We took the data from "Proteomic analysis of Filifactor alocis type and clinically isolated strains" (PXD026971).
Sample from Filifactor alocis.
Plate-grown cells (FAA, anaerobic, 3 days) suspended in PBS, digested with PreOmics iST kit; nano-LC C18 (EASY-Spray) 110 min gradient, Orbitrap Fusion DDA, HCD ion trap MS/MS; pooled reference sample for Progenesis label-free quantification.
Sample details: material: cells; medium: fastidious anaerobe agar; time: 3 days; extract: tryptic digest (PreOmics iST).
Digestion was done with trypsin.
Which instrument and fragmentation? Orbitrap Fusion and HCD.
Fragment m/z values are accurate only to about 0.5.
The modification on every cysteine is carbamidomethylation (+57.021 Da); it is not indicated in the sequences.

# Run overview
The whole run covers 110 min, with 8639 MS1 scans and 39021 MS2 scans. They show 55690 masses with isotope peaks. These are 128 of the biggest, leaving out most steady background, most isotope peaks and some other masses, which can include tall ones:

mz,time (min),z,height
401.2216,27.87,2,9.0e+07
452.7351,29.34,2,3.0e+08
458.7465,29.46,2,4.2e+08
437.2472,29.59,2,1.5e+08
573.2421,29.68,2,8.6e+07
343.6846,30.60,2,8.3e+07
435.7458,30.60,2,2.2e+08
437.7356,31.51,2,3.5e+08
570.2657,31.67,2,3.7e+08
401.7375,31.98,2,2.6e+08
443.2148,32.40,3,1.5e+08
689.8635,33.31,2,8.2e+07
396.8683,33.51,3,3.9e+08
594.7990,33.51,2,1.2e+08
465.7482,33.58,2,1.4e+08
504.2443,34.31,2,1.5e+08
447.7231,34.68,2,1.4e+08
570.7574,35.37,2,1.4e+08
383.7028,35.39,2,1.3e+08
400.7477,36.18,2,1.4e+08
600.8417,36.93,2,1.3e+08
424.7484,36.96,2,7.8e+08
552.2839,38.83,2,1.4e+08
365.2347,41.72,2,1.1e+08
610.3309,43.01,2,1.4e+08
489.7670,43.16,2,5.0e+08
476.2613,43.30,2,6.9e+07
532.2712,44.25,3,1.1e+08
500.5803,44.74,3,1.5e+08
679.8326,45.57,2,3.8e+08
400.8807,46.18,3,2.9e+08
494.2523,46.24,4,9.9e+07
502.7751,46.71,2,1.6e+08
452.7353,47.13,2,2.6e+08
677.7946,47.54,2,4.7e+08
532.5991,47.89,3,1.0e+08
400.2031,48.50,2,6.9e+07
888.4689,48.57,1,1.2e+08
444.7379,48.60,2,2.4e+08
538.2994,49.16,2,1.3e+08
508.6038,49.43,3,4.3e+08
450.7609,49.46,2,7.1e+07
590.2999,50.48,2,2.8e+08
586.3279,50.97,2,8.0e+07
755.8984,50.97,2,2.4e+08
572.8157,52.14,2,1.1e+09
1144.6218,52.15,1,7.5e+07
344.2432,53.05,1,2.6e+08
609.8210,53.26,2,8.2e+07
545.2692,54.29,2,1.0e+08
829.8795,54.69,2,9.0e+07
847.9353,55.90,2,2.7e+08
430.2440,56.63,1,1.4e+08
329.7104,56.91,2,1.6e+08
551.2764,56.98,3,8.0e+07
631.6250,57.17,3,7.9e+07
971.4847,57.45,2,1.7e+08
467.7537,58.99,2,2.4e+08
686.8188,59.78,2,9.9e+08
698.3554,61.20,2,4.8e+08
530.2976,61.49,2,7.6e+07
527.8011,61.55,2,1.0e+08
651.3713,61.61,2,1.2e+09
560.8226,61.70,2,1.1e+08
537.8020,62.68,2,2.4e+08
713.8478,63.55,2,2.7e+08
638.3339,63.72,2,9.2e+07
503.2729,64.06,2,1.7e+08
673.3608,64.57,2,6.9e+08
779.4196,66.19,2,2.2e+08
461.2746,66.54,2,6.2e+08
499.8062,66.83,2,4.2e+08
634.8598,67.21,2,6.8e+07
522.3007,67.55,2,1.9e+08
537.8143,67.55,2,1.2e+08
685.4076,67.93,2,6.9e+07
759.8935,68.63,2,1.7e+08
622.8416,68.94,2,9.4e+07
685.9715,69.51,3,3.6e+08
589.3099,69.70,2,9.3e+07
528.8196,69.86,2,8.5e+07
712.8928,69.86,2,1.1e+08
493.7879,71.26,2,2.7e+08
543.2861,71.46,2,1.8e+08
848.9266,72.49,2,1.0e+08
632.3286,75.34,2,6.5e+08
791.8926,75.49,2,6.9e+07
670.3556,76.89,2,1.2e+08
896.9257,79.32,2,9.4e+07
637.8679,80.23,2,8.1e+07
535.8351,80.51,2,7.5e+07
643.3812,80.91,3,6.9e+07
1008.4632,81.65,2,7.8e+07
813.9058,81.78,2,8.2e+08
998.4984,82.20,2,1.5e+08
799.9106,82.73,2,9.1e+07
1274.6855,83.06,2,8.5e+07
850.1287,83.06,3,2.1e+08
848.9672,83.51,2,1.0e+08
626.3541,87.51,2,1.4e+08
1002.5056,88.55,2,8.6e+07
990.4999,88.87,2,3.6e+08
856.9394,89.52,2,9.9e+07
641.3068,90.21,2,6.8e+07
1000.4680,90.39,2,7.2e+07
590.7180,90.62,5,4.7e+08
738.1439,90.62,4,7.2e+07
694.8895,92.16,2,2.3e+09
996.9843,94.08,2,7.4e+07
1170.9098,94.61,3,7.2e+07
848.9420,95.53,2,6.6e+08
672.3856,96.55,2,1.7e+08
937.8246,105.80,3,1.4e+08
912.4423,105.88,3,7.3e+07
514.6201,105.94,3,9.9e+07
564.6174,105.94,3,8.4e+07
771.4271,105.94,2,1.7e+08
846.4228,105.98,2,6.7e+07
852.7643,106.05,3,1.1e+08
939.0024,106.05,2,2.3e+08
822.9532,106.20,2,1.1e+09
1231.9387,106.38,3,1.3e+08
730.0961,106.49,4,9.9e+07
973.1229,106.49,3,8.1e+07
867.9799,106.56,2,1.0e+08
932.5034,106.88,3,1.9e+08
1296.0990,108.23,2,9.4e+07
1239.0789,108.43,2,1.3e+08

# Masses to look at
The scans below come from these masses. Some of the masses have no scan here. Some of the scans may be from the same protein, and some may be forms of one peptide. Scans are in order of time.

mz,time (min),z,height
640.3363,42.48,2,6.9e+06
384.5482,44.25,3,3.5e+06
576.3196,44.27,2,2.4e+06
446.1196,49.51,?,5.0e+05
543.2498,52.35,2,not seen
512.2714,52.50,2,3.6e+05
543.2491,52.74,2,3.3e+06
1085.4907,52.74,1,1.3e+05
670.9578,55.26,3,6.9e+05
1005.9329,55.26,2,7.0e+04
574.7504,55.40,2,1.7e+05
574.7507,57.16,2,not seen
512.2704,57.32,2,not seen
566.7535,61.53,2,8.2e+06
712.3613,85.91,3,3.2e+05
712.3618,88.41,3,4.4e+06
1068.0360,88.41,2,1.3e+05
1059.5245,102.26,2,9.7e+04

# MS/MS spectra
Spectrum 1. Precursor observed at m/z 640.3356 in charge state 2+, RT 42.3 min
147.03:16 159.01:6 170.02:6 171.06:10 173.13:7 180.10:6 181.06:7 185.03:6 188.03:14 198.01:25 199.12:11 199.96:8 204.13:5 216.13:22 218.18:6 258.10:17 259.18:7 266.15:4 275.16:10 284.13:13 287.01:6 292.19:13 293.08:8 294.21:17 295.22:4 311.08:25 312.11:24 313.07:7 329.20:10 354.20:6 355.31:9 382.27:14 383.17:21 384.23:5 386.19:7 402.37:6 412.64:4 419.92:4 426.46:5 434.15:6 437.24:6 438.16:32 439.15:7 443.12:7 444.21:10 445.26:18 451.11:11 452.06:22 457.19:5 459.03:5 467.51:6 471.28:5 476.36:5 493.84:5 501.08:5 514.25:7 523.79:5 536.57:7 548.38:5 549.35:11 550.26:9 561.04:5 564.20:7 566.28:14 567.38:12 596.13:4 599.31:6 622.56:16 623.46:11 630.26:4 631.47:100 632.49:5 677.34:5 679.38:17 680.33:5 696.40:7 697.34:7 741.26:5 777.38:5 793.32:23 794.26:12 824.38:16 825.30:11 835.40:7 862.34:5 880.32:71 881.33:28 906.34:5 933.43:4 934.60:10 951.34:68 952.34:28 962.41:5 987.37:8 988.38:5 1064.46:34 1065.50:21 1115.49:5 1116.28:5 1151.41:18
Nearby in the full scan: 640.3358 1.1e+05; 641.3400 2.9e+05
Explained peaks:
147.03: y1
188.03: a2
198.01: b2-H2O
216.13: b2
258.10: y2-NH3
275.16: y2
311.08: b3-H2O
329.20: b3
382.27: b4-H2O
383.17: b4-NH3
384.23: b4-NH3 isotope
438.16: y3
439.15: y3 isotope
566.28: y4
631.47: precursor-H2O^2
679.38: y5
680.33: y5 isotope
696.40: b7-H2O
697.34: b7-NH3
793.32: y6
794.26: y6 isotope
824.38: b8-H2O
862.34: y7-H2O
880.32: y7
881.33: y7 isotope
933.43: y8-H2O
951.34: y8
952.34: y8 isotope
987.37: b9-H2O
1064.46: y9
1065.50: y9 isotope
1115.49: b10-H2O
1151.41: y10
Best hit: QSIASNLQYQK (prob. 0.99)
From: PPIC-type PPIASE domain protein (HMPREF0389_00275, D6GRR9)

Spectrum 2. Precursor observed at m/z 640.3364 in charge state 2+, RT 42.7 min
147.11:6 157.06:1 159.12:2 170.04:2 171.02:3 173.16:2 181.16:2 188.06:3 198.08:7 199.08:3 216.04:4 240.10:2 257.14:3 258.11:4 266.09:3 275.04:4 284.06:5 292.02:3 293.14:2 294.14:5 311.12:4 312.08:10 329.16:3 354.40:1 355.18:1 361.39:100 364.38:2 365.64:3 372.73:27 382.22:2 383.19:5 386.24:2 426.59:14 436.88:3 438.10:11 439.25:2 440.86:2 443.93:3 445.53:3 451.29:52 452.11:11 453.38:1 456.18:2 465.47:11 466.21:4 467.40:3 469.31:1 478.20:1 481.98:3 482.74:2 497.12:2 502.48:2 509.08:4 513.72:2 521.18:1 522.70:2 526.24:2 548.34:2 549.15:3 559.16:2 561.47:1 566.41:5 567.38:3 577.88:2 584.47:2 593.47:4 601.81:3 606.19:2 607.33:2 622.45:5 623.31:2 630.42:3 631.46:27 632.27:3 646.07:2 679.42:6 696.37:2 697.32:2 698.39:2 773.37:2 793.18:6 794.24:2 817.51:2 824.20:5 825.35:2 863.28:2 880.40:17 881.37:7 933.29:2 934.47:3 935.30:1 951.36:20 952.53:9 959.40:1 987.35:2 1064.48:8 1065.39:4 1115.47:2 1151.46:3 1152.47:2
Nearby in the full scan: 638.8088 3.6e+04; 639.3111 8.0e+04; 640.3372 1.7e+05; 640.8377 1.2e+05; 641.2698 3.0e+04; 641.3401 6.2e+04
Same precursor as scan 1 and at about the same time. The peaks in common include that scan's y2, y3, y4, y5, y7, y8, y9 and y10.
Explained peaks:
147.11: y1
188.06: a2
198.08: b2-H2O
216.04: b2
257.14: y2-H2O
258.11: y2-NH3
275.04: y2
311.12: b3-H2O
312.08: b3-NH3
329.16: b3
382.22: b4-H2O
383.19: b4-NH3
438.10: y3
439.25: y3 isotope
549.15: y4-NH3
566.41: y4
631.46: precursor-H2O^2
679.42: y5
697.32: b7-NH3
880.40: y7
881.37: y7 isotope
934.47: y8-NH3
935.30: y8-NH3 isotope
951.36: y8
952.53: y8 isotope
987.35: b9-H2O
1064.48: y9
1065.39: y9 isotope
1151.46: y10
1152.47: y10 isotope
Best hit: QSIASNLQYQK (prob. 0.99)
From: PPIC-type PPIASE domain protein (HMPREF0389_00275, D6GRR9)

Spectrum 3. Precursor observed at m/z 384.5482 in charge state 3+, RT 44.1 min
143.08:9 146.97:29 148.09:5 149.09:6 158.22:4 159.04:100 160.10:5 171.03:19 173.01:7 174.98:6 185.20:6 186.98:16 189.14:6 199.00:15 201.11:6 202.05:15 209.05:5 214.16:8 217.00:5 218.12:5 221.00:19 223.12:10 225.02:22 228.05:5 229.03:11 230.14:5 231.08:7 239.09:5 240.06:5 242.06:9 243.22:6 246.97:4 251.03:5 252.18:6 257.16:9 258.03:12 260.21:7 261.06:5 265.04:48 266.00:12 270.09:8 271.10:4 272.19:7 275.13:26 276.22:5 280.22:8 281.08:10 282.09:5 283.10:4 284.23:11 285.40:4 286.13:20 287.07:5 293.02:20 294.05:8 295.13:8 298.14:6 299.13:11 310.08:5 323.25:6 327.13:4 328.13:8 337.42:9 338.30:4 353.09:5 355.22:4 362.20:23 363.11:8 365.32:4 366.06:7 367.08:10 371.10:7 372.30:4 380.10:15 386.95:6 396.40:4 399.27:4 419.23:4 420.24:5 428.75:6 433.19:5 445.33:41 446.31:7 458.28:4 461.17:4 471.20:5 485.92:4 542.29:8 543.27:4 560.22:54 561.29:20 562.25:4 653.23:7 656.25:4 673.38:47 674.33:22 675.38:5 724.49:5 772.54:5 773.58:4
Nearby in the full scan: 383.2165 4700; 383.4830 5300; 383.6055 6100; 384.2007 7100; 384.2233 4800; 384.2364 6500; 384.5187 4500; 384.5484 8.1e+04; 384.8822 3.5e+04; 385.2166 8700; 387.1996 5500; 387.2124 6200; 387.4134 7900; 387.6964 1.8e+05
Explained peaks:
146.97: y1
223.12: y4^2
257.16: y2-H2O
265.04: a2
275.13: y2
293.02: b2
337.42: y6^2
380.10: b3
445.33: y4
446.31: y4 isotope
461.17: b4-H2O
560.22: y5
561.29: y5 isotope
673.38: y6
674.33: y6 isotope
Best hit: YESVIDGLKK (prob. 0.99)
From: PPIC-type PPIASE domain protein (HMPREF0389_00275, D6GRR9)

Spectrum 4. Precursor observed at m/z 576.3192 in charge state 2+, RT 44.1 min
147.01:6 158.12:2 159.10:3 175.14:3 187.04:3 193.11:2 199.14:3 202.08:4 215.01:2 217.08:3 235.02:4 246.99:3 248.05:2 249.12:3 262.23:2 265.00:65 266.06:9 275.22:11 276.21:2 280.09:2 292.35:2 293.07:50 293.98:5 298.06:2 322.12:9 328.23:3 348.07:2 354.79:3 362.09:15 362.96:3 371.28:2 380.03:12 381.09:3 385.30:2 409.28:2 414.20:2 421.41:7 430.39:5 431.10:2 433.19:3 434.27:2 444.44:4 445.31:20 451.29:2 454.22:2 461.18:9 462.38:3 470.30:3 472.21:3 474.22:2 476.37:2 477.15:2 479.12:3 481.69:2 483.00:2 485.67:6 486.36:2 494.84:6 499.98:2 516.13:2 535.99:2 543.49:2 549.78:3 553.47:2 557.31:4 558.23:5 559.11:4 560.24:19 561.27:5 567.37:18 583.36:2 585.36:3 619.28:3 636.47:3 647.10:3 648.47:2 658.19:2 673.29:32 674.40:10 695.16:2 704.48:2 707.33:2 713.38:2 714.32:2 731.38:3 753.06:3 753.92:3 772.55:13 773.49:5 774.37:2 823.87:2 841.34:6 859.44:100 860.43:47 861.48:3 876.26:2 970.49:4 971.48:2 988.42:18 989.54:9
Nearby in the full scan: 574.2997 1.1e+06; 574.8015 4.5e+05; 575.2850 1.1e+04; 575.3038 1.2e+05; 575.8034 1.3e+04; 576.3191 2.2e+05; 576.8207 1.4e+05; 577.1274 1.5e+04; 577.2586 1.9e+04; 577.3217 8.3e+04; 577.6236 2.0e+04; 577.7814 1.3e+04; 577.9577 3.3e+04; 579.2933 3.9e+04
Same neutral mass as scan 3, in a different charge state and at about the same time. The peaks in common include that scan's b2, b3, y1, y2, y4, y5 and y6.
Explained peaks:
147.01: y1
265.00: a2
275.22: y2
293.07: b2
362.09: b3-H2O
362.96: b3-H2O isotope
380.03: b3
381.09: b3 isotope
445.31: y4
461.18: b4-H2O
479.12: b4
560.24: y5
561.27: y5 isotope
567.37: precursor-H2O^2
673.29: y6
674.40: y6 isotope
707.33: b6
772.55: y7
773.49: y7 isotope
859.44: y8
860.43: y8 isotope
970.49: y9-H2O
988.42: y9 or b9-NH3
Best hit: YESVIDGLKK (prob. 0.99)
From: PPIC-type PPIASE domain protein (HMPREF0389_00275, D6GRR9)

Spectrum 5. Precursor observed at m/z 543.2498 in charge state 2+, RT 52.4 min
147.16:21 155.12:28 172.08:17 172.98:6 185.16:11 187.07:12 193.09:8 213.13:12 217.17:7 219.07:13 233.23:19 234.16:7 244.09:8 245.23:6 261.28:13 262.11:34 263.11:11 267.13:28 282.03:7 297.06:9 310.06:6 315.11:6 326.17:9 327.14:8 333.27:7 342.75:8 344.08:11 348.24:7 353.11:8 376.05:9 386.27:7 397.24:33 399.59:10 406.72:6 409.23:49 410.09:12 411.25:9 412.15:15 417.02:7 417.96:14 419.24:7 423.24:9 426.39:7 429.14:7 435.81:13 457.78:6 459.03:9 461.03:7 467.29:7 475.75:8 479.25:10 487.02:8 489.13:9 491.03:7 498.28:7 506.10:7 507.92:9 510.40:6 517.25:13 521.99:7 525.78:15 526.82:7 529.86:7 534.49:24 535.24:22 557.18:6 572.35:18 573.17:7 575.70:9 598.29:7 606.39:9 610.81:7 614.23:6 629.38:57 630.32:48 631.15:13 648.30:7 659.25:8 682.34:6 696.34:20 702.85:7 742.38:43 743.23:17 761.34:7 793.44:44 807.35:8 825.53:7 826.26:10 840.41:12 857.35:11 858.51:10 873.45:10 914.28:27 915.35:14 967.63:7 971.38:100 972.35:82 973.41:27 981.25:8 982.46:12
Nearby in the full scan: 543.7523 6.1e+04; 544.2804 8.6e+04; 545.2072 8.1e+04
Explained peaks:
147.16: y1
155.12: b2-NH3
172.08: b2
244.09: y2-H2O
262.11: y2
315.11: y5^2
326.17: b4-H2O
344.08: b4
409.23: y3
410.09: y3 isotope
457.78: y8^2
534.49: precursor-H2O^2
572.35: y4
573.17: y4 isotope
629.38: y5
659.25: b7-H2O
742.38: y6
743.23: y6 isotope
807.35: b8-NH3
840.41: y7-NH3
857.35: y7
971.38: y9
Best hit: NGGDLGYFDK (prob. 0.99)
From: PPIC-type PPIASE domain protein (HMPREF0389_00275, D6GRR9)

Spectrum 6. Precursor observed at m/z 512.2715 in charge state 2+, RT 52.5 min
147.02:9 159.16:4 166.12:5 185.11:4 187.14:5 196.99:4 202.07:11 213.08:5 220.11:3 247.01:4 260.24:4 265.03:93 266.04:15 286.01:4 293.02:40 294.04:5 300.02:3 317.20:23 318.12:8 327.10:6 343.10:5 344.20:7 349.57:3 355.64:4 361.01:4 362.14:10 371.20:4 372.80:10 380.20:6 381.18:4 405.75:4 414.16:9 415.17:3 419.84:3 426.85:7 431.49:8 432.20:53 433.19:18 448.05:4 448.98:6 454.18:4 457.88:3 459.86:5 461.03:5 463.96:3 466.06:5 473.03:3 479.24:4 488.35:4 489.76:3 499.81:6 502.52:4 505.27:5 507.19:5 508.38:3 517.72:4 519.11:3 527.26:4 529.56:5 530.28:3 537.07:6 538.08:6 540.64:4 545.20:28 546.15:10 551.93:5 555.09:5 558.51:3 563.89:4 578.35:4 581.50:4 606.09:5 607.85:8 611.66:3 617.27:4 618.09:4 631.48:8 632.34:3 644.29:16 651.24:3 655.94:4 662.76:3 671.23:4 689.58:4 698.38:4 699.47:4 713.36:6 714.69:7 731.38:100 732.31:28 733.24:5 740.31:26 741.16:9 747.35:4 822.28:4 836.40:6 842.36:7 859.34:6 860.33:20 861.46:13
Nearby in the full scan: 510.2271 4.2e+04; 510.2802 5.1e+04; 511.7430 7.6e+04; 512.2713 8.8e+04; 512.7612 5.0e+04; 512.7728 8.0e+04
Against scan 3, this peptide measures about 128.09 Da lighter. The peaks in common include that scan's b2 and y1. Moved by the same mass: that scan's y4 to 317.20 (y3 here), y5 to 432.20 (y4 here), y6 to 545.20 (y5 here).
Explained peaks:
147.02: y1
265.03: a2
293.02: b2
317.20: y3
362.14: b3-H2O
414.16: y4-H2O
432.20: y4
433.19: y4 isotope
527.26: y5-H2O
545.20: y5
546.15: y5 isotope
644.29: y6
713.36: y7-H2O
731.38: y7
732.31: y7 isotope
842.36: y8-H2O
859.34: b8-H2O
860.33: y8
861.46: y8 isotope
Best hit: YESVIDGLK (prob. 0.99)
From: PPIC-type PPIASE domain protein (HMPREF0389_00275, D6GRR9)

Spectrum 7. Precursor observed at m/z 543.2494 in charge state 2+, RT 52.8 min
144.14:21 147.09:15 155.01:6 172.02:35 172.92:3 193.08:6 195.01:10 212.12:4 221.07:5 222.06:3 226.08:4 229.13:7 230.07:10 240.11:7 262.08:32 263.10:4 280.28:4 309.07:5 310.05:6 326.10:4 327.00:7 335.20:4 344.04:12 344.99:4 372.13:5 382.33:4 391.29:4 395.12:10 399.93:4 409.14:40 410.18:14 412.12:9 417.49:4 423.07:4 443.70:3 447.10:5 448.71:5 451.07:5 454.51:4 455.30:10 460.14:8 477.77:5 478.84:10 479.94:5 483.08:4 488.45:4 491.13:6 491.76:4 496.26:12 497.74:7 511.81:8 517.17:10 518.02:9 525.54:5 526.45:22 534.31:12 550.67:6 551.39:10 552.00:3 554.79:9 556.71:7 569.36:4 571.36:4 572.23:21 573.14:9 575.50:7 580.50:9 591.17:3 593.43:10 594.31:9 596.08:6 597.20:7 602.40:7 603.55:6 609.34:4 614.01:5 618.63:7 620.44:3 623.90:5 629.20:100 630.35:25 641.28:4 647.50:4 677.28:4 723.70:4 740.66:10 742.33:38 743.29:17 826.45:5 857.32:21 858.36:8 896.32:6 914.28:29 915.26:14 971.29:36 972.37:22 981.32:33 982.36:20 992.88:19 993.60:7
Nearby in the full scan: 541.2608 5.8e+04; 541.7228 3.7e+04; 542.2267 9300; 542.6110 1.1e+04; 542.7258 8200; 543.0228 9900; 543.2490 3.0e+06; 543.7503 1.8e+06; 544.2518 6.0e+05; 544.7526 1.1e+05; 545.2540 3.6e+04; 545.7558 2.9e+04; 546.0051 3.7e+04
Same precursor as scan 5 and at about the same time. The peaks in common include that scan's y1, y2, y3, y4, y5, y6, y7 and y9.
Explained peaks:
144.14: a2
147.09: y1
155.01: b2-NH3
172.02: b2
262.08: y2
326.10: b4-H2O
327.00: b4-NH3
344.04: b4
409.14: y3
410.18: y3 isotope
534.31: precursor-H2O^2
572.23: y4
573.14: y4 isotope
629.20: y5
630.35: y5 isotope
677.28: b7
742.33: y6
743.29: y6 isotope
857.32: y7
858.36: y7 isotope
896.32: y8-H2O
914.28: y8
915.26: y8 isotope
971.29: y9
972.37: y9 isotope
Best hit: NGGDLGYFDK (prob. 0.99)
From: PPIC-type PPIASE domain protein (HMPREF0389_00275, D6GRR9)

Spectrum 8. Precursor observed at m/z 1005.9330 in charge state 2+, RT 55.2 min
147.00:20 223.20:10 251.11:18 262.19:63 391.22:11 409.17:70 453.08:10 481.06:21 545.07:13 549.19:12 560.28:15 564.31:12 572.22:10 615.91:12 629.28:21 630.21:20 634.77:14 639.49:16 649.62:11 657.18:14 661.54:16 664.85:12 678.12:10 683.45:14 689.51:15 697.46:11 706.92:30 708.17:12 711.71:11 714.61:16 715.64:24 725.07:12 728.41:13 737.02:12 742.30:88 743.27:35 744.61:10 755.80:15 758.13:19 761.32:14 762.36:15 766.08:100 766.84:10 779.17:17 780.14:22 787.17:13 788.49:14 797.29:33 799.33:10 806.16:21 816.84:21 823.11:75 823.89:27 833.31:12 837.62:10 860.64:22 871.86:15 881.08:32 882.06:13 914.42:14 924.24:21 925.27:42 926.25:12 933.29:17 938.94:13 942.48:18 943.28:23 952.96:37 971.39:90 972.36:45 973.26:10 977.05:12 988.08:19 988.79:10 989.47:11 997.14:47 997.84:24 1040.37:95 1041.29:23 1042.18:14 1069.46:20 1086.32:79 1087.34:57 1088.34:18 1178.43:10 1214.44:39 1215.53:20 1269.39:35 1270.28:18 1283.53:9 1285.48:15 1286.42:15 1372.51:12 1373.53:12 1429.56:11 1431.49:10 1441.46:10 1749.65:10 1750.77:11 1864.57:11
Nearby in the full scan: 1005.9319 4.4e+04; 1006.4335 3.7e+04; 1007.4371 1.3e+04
Compared with scan 5, the neutral mass is about 925.37 Da heavier. Recurring here: that scan's y1, y2, y3, y4, y5, y6 and y9. Shifted by that mass: scan 5's b4 to 1269.39 (b13 here).
Explained peaks:
147.00: y1
251.11: b2
262.19: y2
409.17: y3
453.08: a4
481.06: b4
549.19: b11^2
572.22: y4
629.28: y5
708.17: b7-H2O
742.30: y6
743.27: y6 isotope
766.08: y15^2
779.17: b8-H2O
797.29: b8
823.11: y16^2
881.08: y17^2
914.42: y8
925.27: b9
926.25: b9 isotope
971.39: y9
972.36: y9 isotope
997.14: precursor-H2O^2
1040.37: b10
1041.29: b10 isotope
1086.32: y10
1087.34: y10 isotope
1214.44: y11
1215.53: y11 isotope
1269.39: b13
1270.28: b13 isotope
1285.48: y12
1286.42: y12 isotope
1372.51: y13
1373.53: y13 isotope
1429.56: y14
1749.65: b17
1750.77: b17 isotope
1864.57: b18
Best hit: YSDDTGSAKN[Deamidated]GGDLGYFDK (prob. 0.98)
From: PPIC-type PPIASE domain protein (HMPREF0389_00275, D6GRR9)

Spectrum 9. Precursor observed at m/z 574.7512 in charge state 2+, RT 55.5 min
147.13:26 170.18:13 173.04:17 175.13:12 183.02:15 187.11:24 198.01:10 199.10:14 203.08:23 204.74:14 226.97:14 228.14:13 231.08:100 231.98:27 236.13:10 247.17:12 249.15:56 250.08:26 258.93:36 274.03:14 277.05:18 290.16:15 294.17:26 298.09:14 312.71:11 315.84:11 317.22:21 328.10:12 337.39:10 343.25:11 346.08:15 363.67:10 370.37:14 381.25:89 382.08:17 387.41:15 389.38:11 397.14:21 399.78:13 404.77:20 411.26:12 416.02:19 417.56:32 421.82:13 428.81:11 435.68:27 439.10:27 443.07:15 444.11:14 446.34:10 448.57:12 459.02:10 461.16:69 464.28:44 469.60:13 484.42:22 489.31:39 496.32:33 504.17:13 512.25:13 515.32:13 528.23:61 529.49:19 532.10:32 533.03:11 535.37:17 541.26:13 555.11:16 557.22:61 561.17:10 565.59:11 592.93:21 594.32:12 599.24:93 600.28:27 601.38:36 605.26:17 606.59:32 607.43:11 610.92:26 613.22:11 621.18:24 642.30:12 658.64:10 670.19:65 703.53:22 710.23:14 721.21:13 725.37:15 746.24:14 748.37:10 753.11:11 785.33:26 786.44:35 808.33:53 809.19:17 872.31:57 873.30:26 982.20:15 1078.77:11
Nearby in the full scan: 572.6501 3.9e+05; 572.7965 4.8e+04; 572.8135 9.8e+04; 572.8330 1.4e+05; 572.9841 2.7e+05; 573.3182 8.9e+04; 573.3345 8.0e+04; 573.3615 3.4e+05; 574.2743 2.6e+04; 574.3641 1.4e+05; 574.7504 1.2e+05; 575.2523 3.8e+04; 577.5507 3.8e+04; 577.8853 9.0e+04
Explained peaks:
147.13: y1
249.15: a2
277.05: b2
294.17: y2
346.08: b3-H2O
381.25: y3
382.08: y3 isotope
461.16: b4-H2O
528.23: y4
599.24: y5
600.28: y5 isotope
621.18: b6
670.19: y6
785.33: y7
872.31: y8
873.30: y8 isotope
Best hit: EFSDAAFSM[Oxidation]K (prob. 0.99)
From: PPIC-type PPIASE domain protein (HMPREF0389_00275, D6GRR9)

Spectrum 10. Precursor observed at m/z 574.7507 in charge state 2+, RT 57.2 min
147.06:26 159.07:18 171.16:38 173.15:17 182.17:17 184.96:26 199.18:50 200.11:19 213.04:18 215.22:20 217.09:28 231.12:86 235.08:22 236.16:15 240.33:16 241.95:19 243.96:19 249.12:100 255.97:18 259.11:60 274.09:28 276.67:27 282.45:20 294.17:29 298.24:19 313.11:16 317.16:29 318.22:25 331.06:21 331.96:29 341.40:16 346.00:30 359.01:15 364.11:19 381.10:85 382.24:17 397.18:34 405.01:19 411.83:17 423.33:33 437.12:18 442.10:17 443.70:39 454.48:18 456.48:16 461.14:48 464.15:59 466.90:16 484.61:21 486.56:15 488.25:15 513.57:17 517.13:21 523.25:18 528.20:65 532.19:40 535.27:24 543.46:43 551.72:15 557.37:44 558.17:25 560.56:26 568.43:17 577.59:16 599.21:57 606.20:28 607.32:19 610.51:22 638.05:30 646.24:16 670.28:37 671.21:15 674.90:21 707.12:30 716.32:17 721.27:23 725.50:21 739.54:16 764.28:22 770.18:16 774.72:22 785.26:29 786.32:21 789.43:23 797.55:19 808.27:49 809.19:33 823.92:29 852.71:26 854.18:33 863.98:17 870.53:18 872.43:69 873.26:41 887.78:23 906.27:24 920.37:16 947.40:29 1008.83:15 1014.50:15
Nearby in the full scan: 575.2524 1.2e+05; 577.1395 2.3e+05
Same precursor as scan 9, but 2 min later. Shared peaks include scan 9's y1, y2, y3, y4, y5, y6, y7 and y8.
Explained peaks:
147.06: y1
249.12: a2
259.11: b2-H2O
294.17: y2
364.11: b3
381.10: y3
382.24: y3 isotope
461.14: b4-H2O
528.20: y4
532.19: b5-H2O
599.21: y5
670.28: y6
671.21: y6 isotope
785.26: y7
872.43: y8
873.26: y8 isotope
Best hit: EFSDAAFSM[Oxidation]K (prob. 0.99)
From: PPIC-type PPIASE domain protein (HMPREF0389_00275, D6GRR9)

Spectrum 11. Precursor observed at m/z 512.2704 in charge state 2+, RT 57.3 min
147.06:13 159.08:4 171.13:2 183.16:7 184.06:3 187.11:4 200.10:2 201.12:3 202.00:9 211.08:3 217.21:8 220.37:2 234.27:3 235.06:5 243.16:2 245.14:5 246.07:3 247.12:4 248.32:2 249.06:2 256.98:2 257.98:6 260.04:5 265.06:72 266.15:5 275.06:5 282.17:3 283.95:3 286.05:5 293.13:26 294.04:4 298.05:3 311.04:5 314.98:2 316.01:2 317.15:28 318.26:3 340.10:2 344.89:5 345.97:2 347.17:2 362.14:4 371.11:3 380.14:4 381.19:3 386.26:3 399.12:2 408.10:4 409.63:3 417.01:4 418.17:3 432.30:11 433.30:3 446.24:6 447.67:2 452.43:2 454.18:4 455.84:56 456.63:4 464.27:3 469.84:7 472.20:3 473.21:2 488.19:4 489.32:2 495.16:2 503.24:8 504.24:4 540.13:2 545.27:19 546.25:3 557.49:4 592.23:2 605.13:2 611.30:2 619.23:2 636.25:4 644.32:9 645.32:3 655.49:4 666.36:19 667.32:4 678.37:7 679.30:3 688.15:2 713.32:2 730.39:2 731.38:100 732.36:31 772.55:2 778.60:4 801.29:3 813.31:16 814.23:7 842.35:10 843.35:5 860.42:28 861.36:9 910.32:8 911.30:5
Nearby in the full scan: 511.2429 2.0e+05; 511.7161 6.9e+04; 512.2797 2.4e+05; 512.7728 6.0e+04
Same precursor as scan 6, but 5 min later. Shared peaks include scan 6's b2, y1, y3, y4, y5, y6, y7 and y8.
Explained peaks:
147.06: y1
243.16: y2-NH3
265.06: a2
275.06: b2-H2O
293.13: b2
317.15: y3
362.14: b3-H2O
380.14: b3
432.30: y4
433.30: y4 isotope
545.27: y5
546.25: y5 isotope
592.23: b5
644.32: y6
645.32: y6 isotope
731.38: y7
732.36: y7 isotope
842.35: y8-H2O
860.42: y8
861.36: y8 isotope
Best hit: YESVIDGLK (prob. 0.99)
From: PPIC-type PPIASE domain protein (HMPREF0389_00275, D6GRR9)

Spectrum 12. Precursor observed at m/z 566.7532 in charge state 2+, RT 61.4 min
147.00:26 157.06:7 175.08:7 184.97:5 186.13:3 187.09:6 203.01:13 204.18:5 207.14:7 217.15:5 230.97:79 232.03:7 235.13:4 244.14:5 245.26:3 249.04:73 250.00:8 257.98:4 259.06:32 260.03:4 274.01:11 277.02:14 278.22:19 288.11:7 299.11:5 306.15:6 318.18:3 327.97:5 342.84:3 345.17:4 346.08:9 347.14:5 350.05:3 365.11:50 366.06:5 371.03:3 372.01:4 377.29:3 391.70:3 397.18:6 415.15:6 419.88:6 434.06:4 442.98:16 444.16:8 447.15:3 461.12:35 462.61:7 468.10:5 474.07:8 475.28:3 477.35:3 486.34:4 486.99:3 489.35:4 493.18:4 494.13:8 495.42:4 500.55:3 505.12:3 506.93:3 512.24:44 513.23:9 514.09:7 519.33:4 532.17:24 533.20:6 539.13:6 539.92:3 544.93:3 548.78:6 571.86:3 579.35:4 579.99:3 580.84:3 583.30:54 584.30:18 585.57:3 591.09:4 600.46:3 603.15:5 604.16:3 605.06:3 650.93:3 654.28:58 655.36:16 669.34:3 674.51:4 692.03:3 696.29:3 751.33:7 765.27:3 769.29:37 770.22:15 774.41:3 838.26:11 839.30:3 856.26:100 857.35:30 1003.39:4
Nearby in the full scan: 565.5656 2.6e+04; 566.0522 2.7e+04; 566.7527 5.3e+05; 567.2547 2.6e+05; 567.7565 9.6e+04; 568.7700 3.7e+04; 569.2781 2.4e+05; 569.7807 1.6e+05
Relative to scan 10, this peptide measures about 16.00 Da lighter. Shared peaks include that scan's y1. Moved by the same mass: that scan's y2 to 278.22, y3 to 365.11, y4 to 512.24, y5 to 583.30, y6 to 654.28.
Explained peaks:
147.00: y1
249.04: a2
259.06: b2-H2O
277.02: b2
278.22: y2
346.08: b3-H2O
365.11: y3
366.06: y3 isotope
461.12: b4-H2O
494.13: y4-H2O
512.24: y4
513.23: y4 isotope
532.17: b5-H2O
533.20: b5-H2O isotope
583.30: y5
584.30: y5 isotope
603.15: b6-H2O
654.28: y6
655.36: y6 isotope
751.33: y7-H2O
769.29: y7
770.22: y7 isotope
838.26: y8-H2O or b8-NH3
856.26: y8
857.35: y8 isotope
1003.39: y9
Best hit: EFSDAAFSMK (prob. 0.99)
From: PPIC-type PPIASE domain protein (HMPREF0389_00275, D6GRR9)

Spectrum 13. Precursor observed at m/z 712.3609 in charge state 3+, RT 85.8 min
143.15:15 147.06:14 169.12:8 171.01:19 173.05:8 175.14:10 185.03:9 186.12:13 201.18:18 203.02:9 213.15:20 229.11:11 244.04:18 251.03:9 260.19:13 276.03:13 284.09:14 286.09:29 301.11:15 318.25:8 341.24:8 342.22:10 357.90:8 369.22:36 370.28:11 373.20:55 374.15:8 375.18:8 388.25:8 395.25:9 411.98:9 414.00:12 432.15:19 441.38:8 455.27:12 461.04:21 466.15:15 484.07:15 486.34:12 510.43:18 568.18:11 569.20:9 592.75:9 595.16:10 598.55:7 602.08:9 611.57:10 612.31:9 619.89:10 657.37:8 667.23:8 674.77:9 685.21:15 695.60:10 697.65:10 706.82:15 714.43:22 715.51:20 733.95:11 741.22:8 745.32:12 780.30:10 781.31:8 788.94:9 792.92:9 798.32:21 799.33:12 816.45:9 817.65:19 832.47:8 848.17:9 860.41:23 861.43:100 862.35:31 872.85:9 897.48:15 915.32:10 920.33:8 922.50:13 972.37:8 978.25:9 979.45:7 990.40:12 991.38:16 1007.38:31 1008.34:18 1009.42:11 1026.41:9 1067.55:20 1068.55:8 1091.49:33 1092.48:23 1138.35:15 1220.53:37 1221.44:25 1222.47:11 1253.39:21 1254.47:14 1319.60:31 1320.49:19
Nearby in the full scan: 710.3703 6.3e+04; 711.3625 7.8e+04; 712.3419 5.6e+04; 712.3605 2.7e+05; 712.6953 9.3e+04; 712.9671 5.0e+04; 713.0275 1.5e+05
Explained peaks:
147.06: y1
169.12: b2-NH3
260.19: y2
301.11: b3
373.20: y3
374.15: y3 isotope
657.37: y5
685.21: b7-H2O
714.43: y6
798.32: b8-H2O
799.33: b8-H2O isotope
861.43: y7
862.35: y7 isotope
915.32: b9
990.40: y8
1026.41: b10-H2O
1091.49: y9
1092.48: y9 isotope
1220.53: y10
1221.44: y10 isotope
1319.60: y11
1320.49: y11 isotope
Best hit: QGDISDSIVETEFGFHIIK (prob. 0.99)
From: PPIC-type PPIASE domain protein (HMPREF0389_00275, D6GRR9)

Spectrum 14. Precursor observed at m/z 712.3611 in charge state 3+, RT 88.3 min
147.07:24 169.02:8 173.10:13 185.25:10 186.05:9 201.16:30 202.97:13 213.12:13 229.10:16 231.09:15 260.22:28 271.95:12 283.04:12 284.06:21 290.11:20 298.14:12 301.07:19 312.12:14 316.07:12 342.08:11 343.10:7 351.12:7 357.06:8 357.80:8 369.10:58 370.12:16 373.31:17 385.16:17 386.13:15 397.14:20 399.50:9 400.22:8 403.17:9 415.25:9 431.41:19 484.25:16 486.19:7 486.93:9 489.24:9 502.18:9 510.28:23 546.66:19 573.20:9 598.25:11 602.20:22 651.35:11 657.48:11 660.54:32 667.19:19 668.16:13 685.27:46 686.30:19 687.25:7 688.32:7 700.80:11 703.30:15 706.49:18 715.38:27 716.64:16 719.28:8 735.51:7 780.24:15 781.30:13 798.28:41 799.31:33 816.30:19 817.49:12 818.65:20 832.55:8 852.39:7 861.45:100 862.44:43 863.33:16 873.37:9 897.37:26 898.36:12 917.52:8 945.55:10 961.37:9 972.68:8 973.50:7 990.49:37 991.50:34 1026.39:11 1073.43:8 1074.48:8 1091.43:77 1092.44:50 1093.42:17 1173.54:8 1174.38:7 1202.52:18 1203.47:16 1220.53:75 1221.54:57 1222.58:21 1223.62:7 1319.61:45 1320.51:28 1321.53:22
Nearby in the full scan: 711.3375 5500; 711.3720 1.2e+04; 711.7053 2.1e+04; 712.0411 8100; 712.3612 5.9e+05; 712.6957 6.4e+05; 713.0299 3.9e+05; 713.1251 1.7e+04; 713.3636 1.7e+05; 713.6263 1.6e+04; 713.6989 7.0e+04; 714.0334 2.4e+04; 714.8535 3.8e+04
Same precursor as scan 13, but 2 min later. Shared peaks include that scan's y2, y3, y5, y7, y8, y9, y10 and y11.
Explained peaks:
147.07: y1
169.02: b2-NH3
260.22: y2
283.04: b3-H2O
284.06: b3-NH3
301.07: b3
357.80: y6^2
373.31: y3
397.14: b4-NH3
431.41: y7^2
510.28: y4
573.20: b11^2
657.48: y5
660.54: y11^2
685.27: b7-H2O
686.30: b7-H2O isotope
703.30: b7
706.49: precursor-H2O^3
798.28: b8-H2O
816.30: b8
817.49: b8 isotope
852.39: y15-H2O^2
861.45: y7
862.44: y7 isotope
897.37: b9-H2O
898.36: b9-H2O isotope
990.49: y8
1026.39: b10-H2O
1091.43: y9
1092.44: y9 isotope
1220.53: y10
1221.54: y10 isotope
1319.61: y11
1320.51: y11 isotope
Best hit: QGDISDSIVETEFGFHIIK (prob. 0.99)
From: PPIC-type PPIASE domain protein (HMPREF0389_00275, D6GRR9)

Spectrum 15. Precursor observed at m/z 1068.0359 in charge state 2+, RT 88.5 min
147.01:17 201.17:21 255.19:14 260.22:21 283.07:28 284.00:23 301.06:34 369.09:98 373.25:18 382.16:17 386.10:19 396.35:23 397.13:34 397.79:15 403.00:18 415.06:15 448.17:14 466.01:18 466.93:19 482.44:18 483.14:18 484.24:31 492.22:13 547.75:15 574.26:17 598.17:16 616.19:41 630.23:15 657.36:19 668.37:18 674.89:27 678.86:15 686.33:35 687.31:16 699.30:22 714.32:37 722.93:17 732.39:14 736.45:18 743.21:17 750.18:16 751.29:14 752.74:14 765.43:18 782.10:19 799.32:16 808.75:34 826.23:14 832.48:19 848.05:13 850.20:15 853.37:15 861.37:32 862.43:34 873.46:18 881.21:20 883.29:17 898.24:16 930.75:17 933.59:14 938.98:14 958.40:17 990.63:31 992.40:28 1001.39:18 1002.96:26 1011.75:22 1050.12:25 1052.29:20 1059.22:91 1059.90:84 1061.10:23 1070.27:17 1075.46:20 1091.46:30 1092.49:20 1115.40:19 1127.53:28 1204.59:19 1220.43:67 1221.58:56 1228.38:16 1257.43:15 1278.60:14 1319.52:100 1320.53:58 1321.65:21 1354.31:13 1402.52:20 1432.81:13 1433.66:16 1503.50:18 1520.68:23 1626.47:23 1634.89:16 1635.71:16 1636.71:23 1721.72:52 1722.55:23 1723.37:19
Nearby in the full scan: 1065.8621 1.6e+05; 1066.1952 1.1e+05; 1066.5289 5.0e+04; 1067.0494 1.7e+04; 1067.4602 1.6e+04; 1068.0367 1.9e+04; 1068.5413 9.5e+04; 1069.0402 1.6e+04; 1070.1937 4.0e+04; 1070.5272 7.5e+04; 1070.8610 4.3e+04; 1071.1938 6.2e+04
Same neutral mass as scan 13, in a different charge state, but 3 min later. The peaks in common include scan 13's y2, y3, y5, y6, y7, y9, y10 and y11.
Explained peaks:
147.01: y1
260.22: y2
283.07: b3-H2O
301.06: b3
373.25: y3
386.10: a4
397.13: b4-NH3
483.14: b5-H2O
492.22: y4-H2O
598.17: b6-H2O
616.19: b6
657.36: y5
714.32: y6
799.32: b8-NH3
861.37: y7
898.24: b9-NH3
1059.22: precursor-H2O^2
1059.90: precursor-NH3^2
1091.46: y9
1092.49: y9 isotope
1220.43: y10
1221.58: y10 isotope
1257.43: b12-NH3
1319.52: y11
1320.53: y11 isotope
1432.81: y12
1721.72: y15
1722.55: y15 isotope
Best hit: QGDISDSIVETEFGFHIIK (prob. 0.99)
From: PPIC-type PPIASE domain protein (HMPREF0389_00275, D6GRR9)

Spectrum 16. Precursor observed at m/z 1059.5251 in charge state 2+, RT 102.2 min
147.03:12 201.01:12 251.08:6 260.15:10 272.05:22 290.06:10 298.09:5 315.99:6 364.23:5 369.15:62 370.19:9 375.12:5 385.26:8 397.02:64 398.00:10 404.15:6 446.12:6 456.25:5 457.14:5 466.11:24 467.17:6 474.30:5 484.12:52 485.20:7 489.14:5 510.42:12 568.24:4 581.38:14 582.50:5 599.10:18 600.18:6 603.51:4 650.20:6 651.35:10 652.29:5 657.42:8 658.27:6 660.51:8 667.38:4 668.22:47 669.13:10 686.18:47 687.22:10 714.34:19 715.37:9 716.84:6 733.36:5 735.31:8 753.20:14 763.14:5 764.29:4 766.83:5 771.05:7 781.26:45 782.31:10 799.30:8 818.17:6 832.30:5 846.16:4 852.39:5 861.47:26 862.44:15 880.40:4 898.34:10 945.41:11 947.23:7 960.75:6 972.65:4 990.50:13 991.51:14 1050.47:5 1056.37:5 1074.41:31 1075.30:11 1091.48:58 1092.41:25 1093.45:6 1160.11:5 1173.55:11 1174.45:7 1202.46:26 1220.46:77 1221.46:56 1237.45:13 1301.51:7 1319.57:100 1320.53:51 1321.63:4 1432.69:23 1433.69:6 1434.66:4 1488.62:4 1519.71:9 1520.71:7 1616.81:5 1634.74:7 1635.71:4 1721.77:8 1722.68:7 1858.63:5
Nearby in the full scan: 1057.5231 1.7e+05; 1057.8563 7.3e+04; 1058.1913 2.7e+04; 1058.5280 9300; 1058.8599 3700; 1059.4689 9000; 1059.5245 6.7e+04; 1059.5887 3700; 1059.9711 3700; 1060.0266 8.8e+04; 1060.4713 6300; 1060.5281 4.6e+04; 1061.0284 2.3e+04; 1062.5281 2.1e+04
Against scan 15, the neutral mass is about 17.02 Da lighter. Shared peaks include that scan's y2, y5, y6, y9, y10, y11, y12 and y15. Shifted by that mass: scan 15's b6 to 599.10.
Explained peaks:
147.03: y1
260.15: y2
369.15: a4
397.02: b4
398.00: b4 isotope
456.25: a5
466.11: b5-H2O
484.12: b5
485.20: b5 isotope
510.42: y4
599.10: b6
600.18: b6 isotope
651.35: y11-H2O^2
657.42: y5
660.51: y11^2
668.22: b7-H2O
686.18: b7
687.22: b7 isotope
714.34: y6
715.37: y6 isotope
716.84: y12^2
781.26: b8-H2O
799.30: b8
852.39: y15-H2O^2
861.47: y7 or y15^2
880.40: b9-H2O
898.34: b9
990.50: y8
1050.47: precursor-H2O^2
1091.48: y9
1092.41: y9 isotope
1202.46: y10-H2O
1220.46: y10
1221.46: y10 isotope
1301.51: y11-H2O
1319.57: y11
1320.53: y11 isotope
1432.69: y12
1433.69: y12 isotope
1519.71: y13
1520.71: y13 isotope
1616.81: y14-H2O
1634.74: y14
1635.71: y14 isotope
1721.77: y15
1722.68: y15 isotope
1858.63: b17
Best hit: [Gln->pyro-Glu]-QGDISDSIVETEFGFHIIK (prob. 0.99)
From: PPIC-type PPIASE domain protein (HMPREF0389_00275, D6GRR9)

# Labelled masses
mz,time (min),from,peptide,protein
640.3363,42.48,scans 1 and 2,QSIASNLQYQK,PPIC-type PPIASE domain protein (D6GRR9)
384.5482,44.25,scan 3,YESVIDGLKK,PPIC-type PPIASE domain protein (D6GRR9)
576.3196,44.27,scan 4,YESVIDGLKK,PPIC-type PPIASE domain protein (D6GRR9)
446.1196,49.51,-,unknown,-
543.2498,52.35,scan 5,NGGDLGYFDK,PPIC-type PPIASE domain protein (D6GRR9)
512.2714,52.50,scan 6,YESVIDGLK,PPIC-type PPIASE domain protein (D6GRR9)
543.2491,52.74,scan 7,NGGDLGYFDK,PPIC-type PPIASE domain protein (D6GRR9)
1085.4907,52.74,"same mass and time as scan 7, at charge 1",NGGDLGYFDK,PPIC-type PPIASE domain protein (D6GRR9)
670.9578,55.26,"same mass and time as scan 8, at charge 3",YSDDTGSAKN[Deamidated]GGDLGYFDK,PPIC-type PPIASE domain protein (D6GRR9)
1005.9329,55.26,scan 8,YSDDTGSAKN[Deamidated]GGDLGYFDK,PPIC-type PPIASE domain protein (D6GRR9)
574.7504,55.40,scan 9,EFSDAAFSM[Oxidation]K,PPIC-type PPIASE domain protein (D6GRR9)
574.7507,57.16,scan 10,EFSDAAFSM[Oxidation]K,PPIC-type PPIASE domain protein (D6GRR9)
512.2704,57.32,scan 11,YESVIDGLK,PPIC-type PPIASE domain protein (D6GRR9)
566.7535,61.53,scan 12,EFSDAAFSMK,PPIC-type PPIASE domain protein (D6GRR9)
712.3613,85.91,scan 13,QGDISDSIVETEFGFHIIK,PPIC-type PPIASE domain protein (D6GRR9)
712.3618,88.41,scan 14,QGDISDSIVETEFGFHIIK,PPIC-type PPIASE domain protein (D6GRR9)
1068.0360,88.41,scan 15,QGDISDSIVETEFGFHIIK,PPIC-type PPIASE domain protein (D6GRR9)
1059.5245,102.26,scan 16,[Gln->pyro-Glu]-QGDISDSIVETEFGFHIIK,PPIC-type PPIASE domain protein (D6GRR9)

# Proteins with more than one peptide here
- Scans 1, 2, 3, 4, 5, 6, 7, 8, 9, 10, 11, 12, 13, 14, 15 and 16: 7 peptides of PPIC-type PPIASE domain protein (HMPREF0389_00275, D6GRR9). These scans cover residues 230-248, 254-282 and 298-318 of its 365 residues.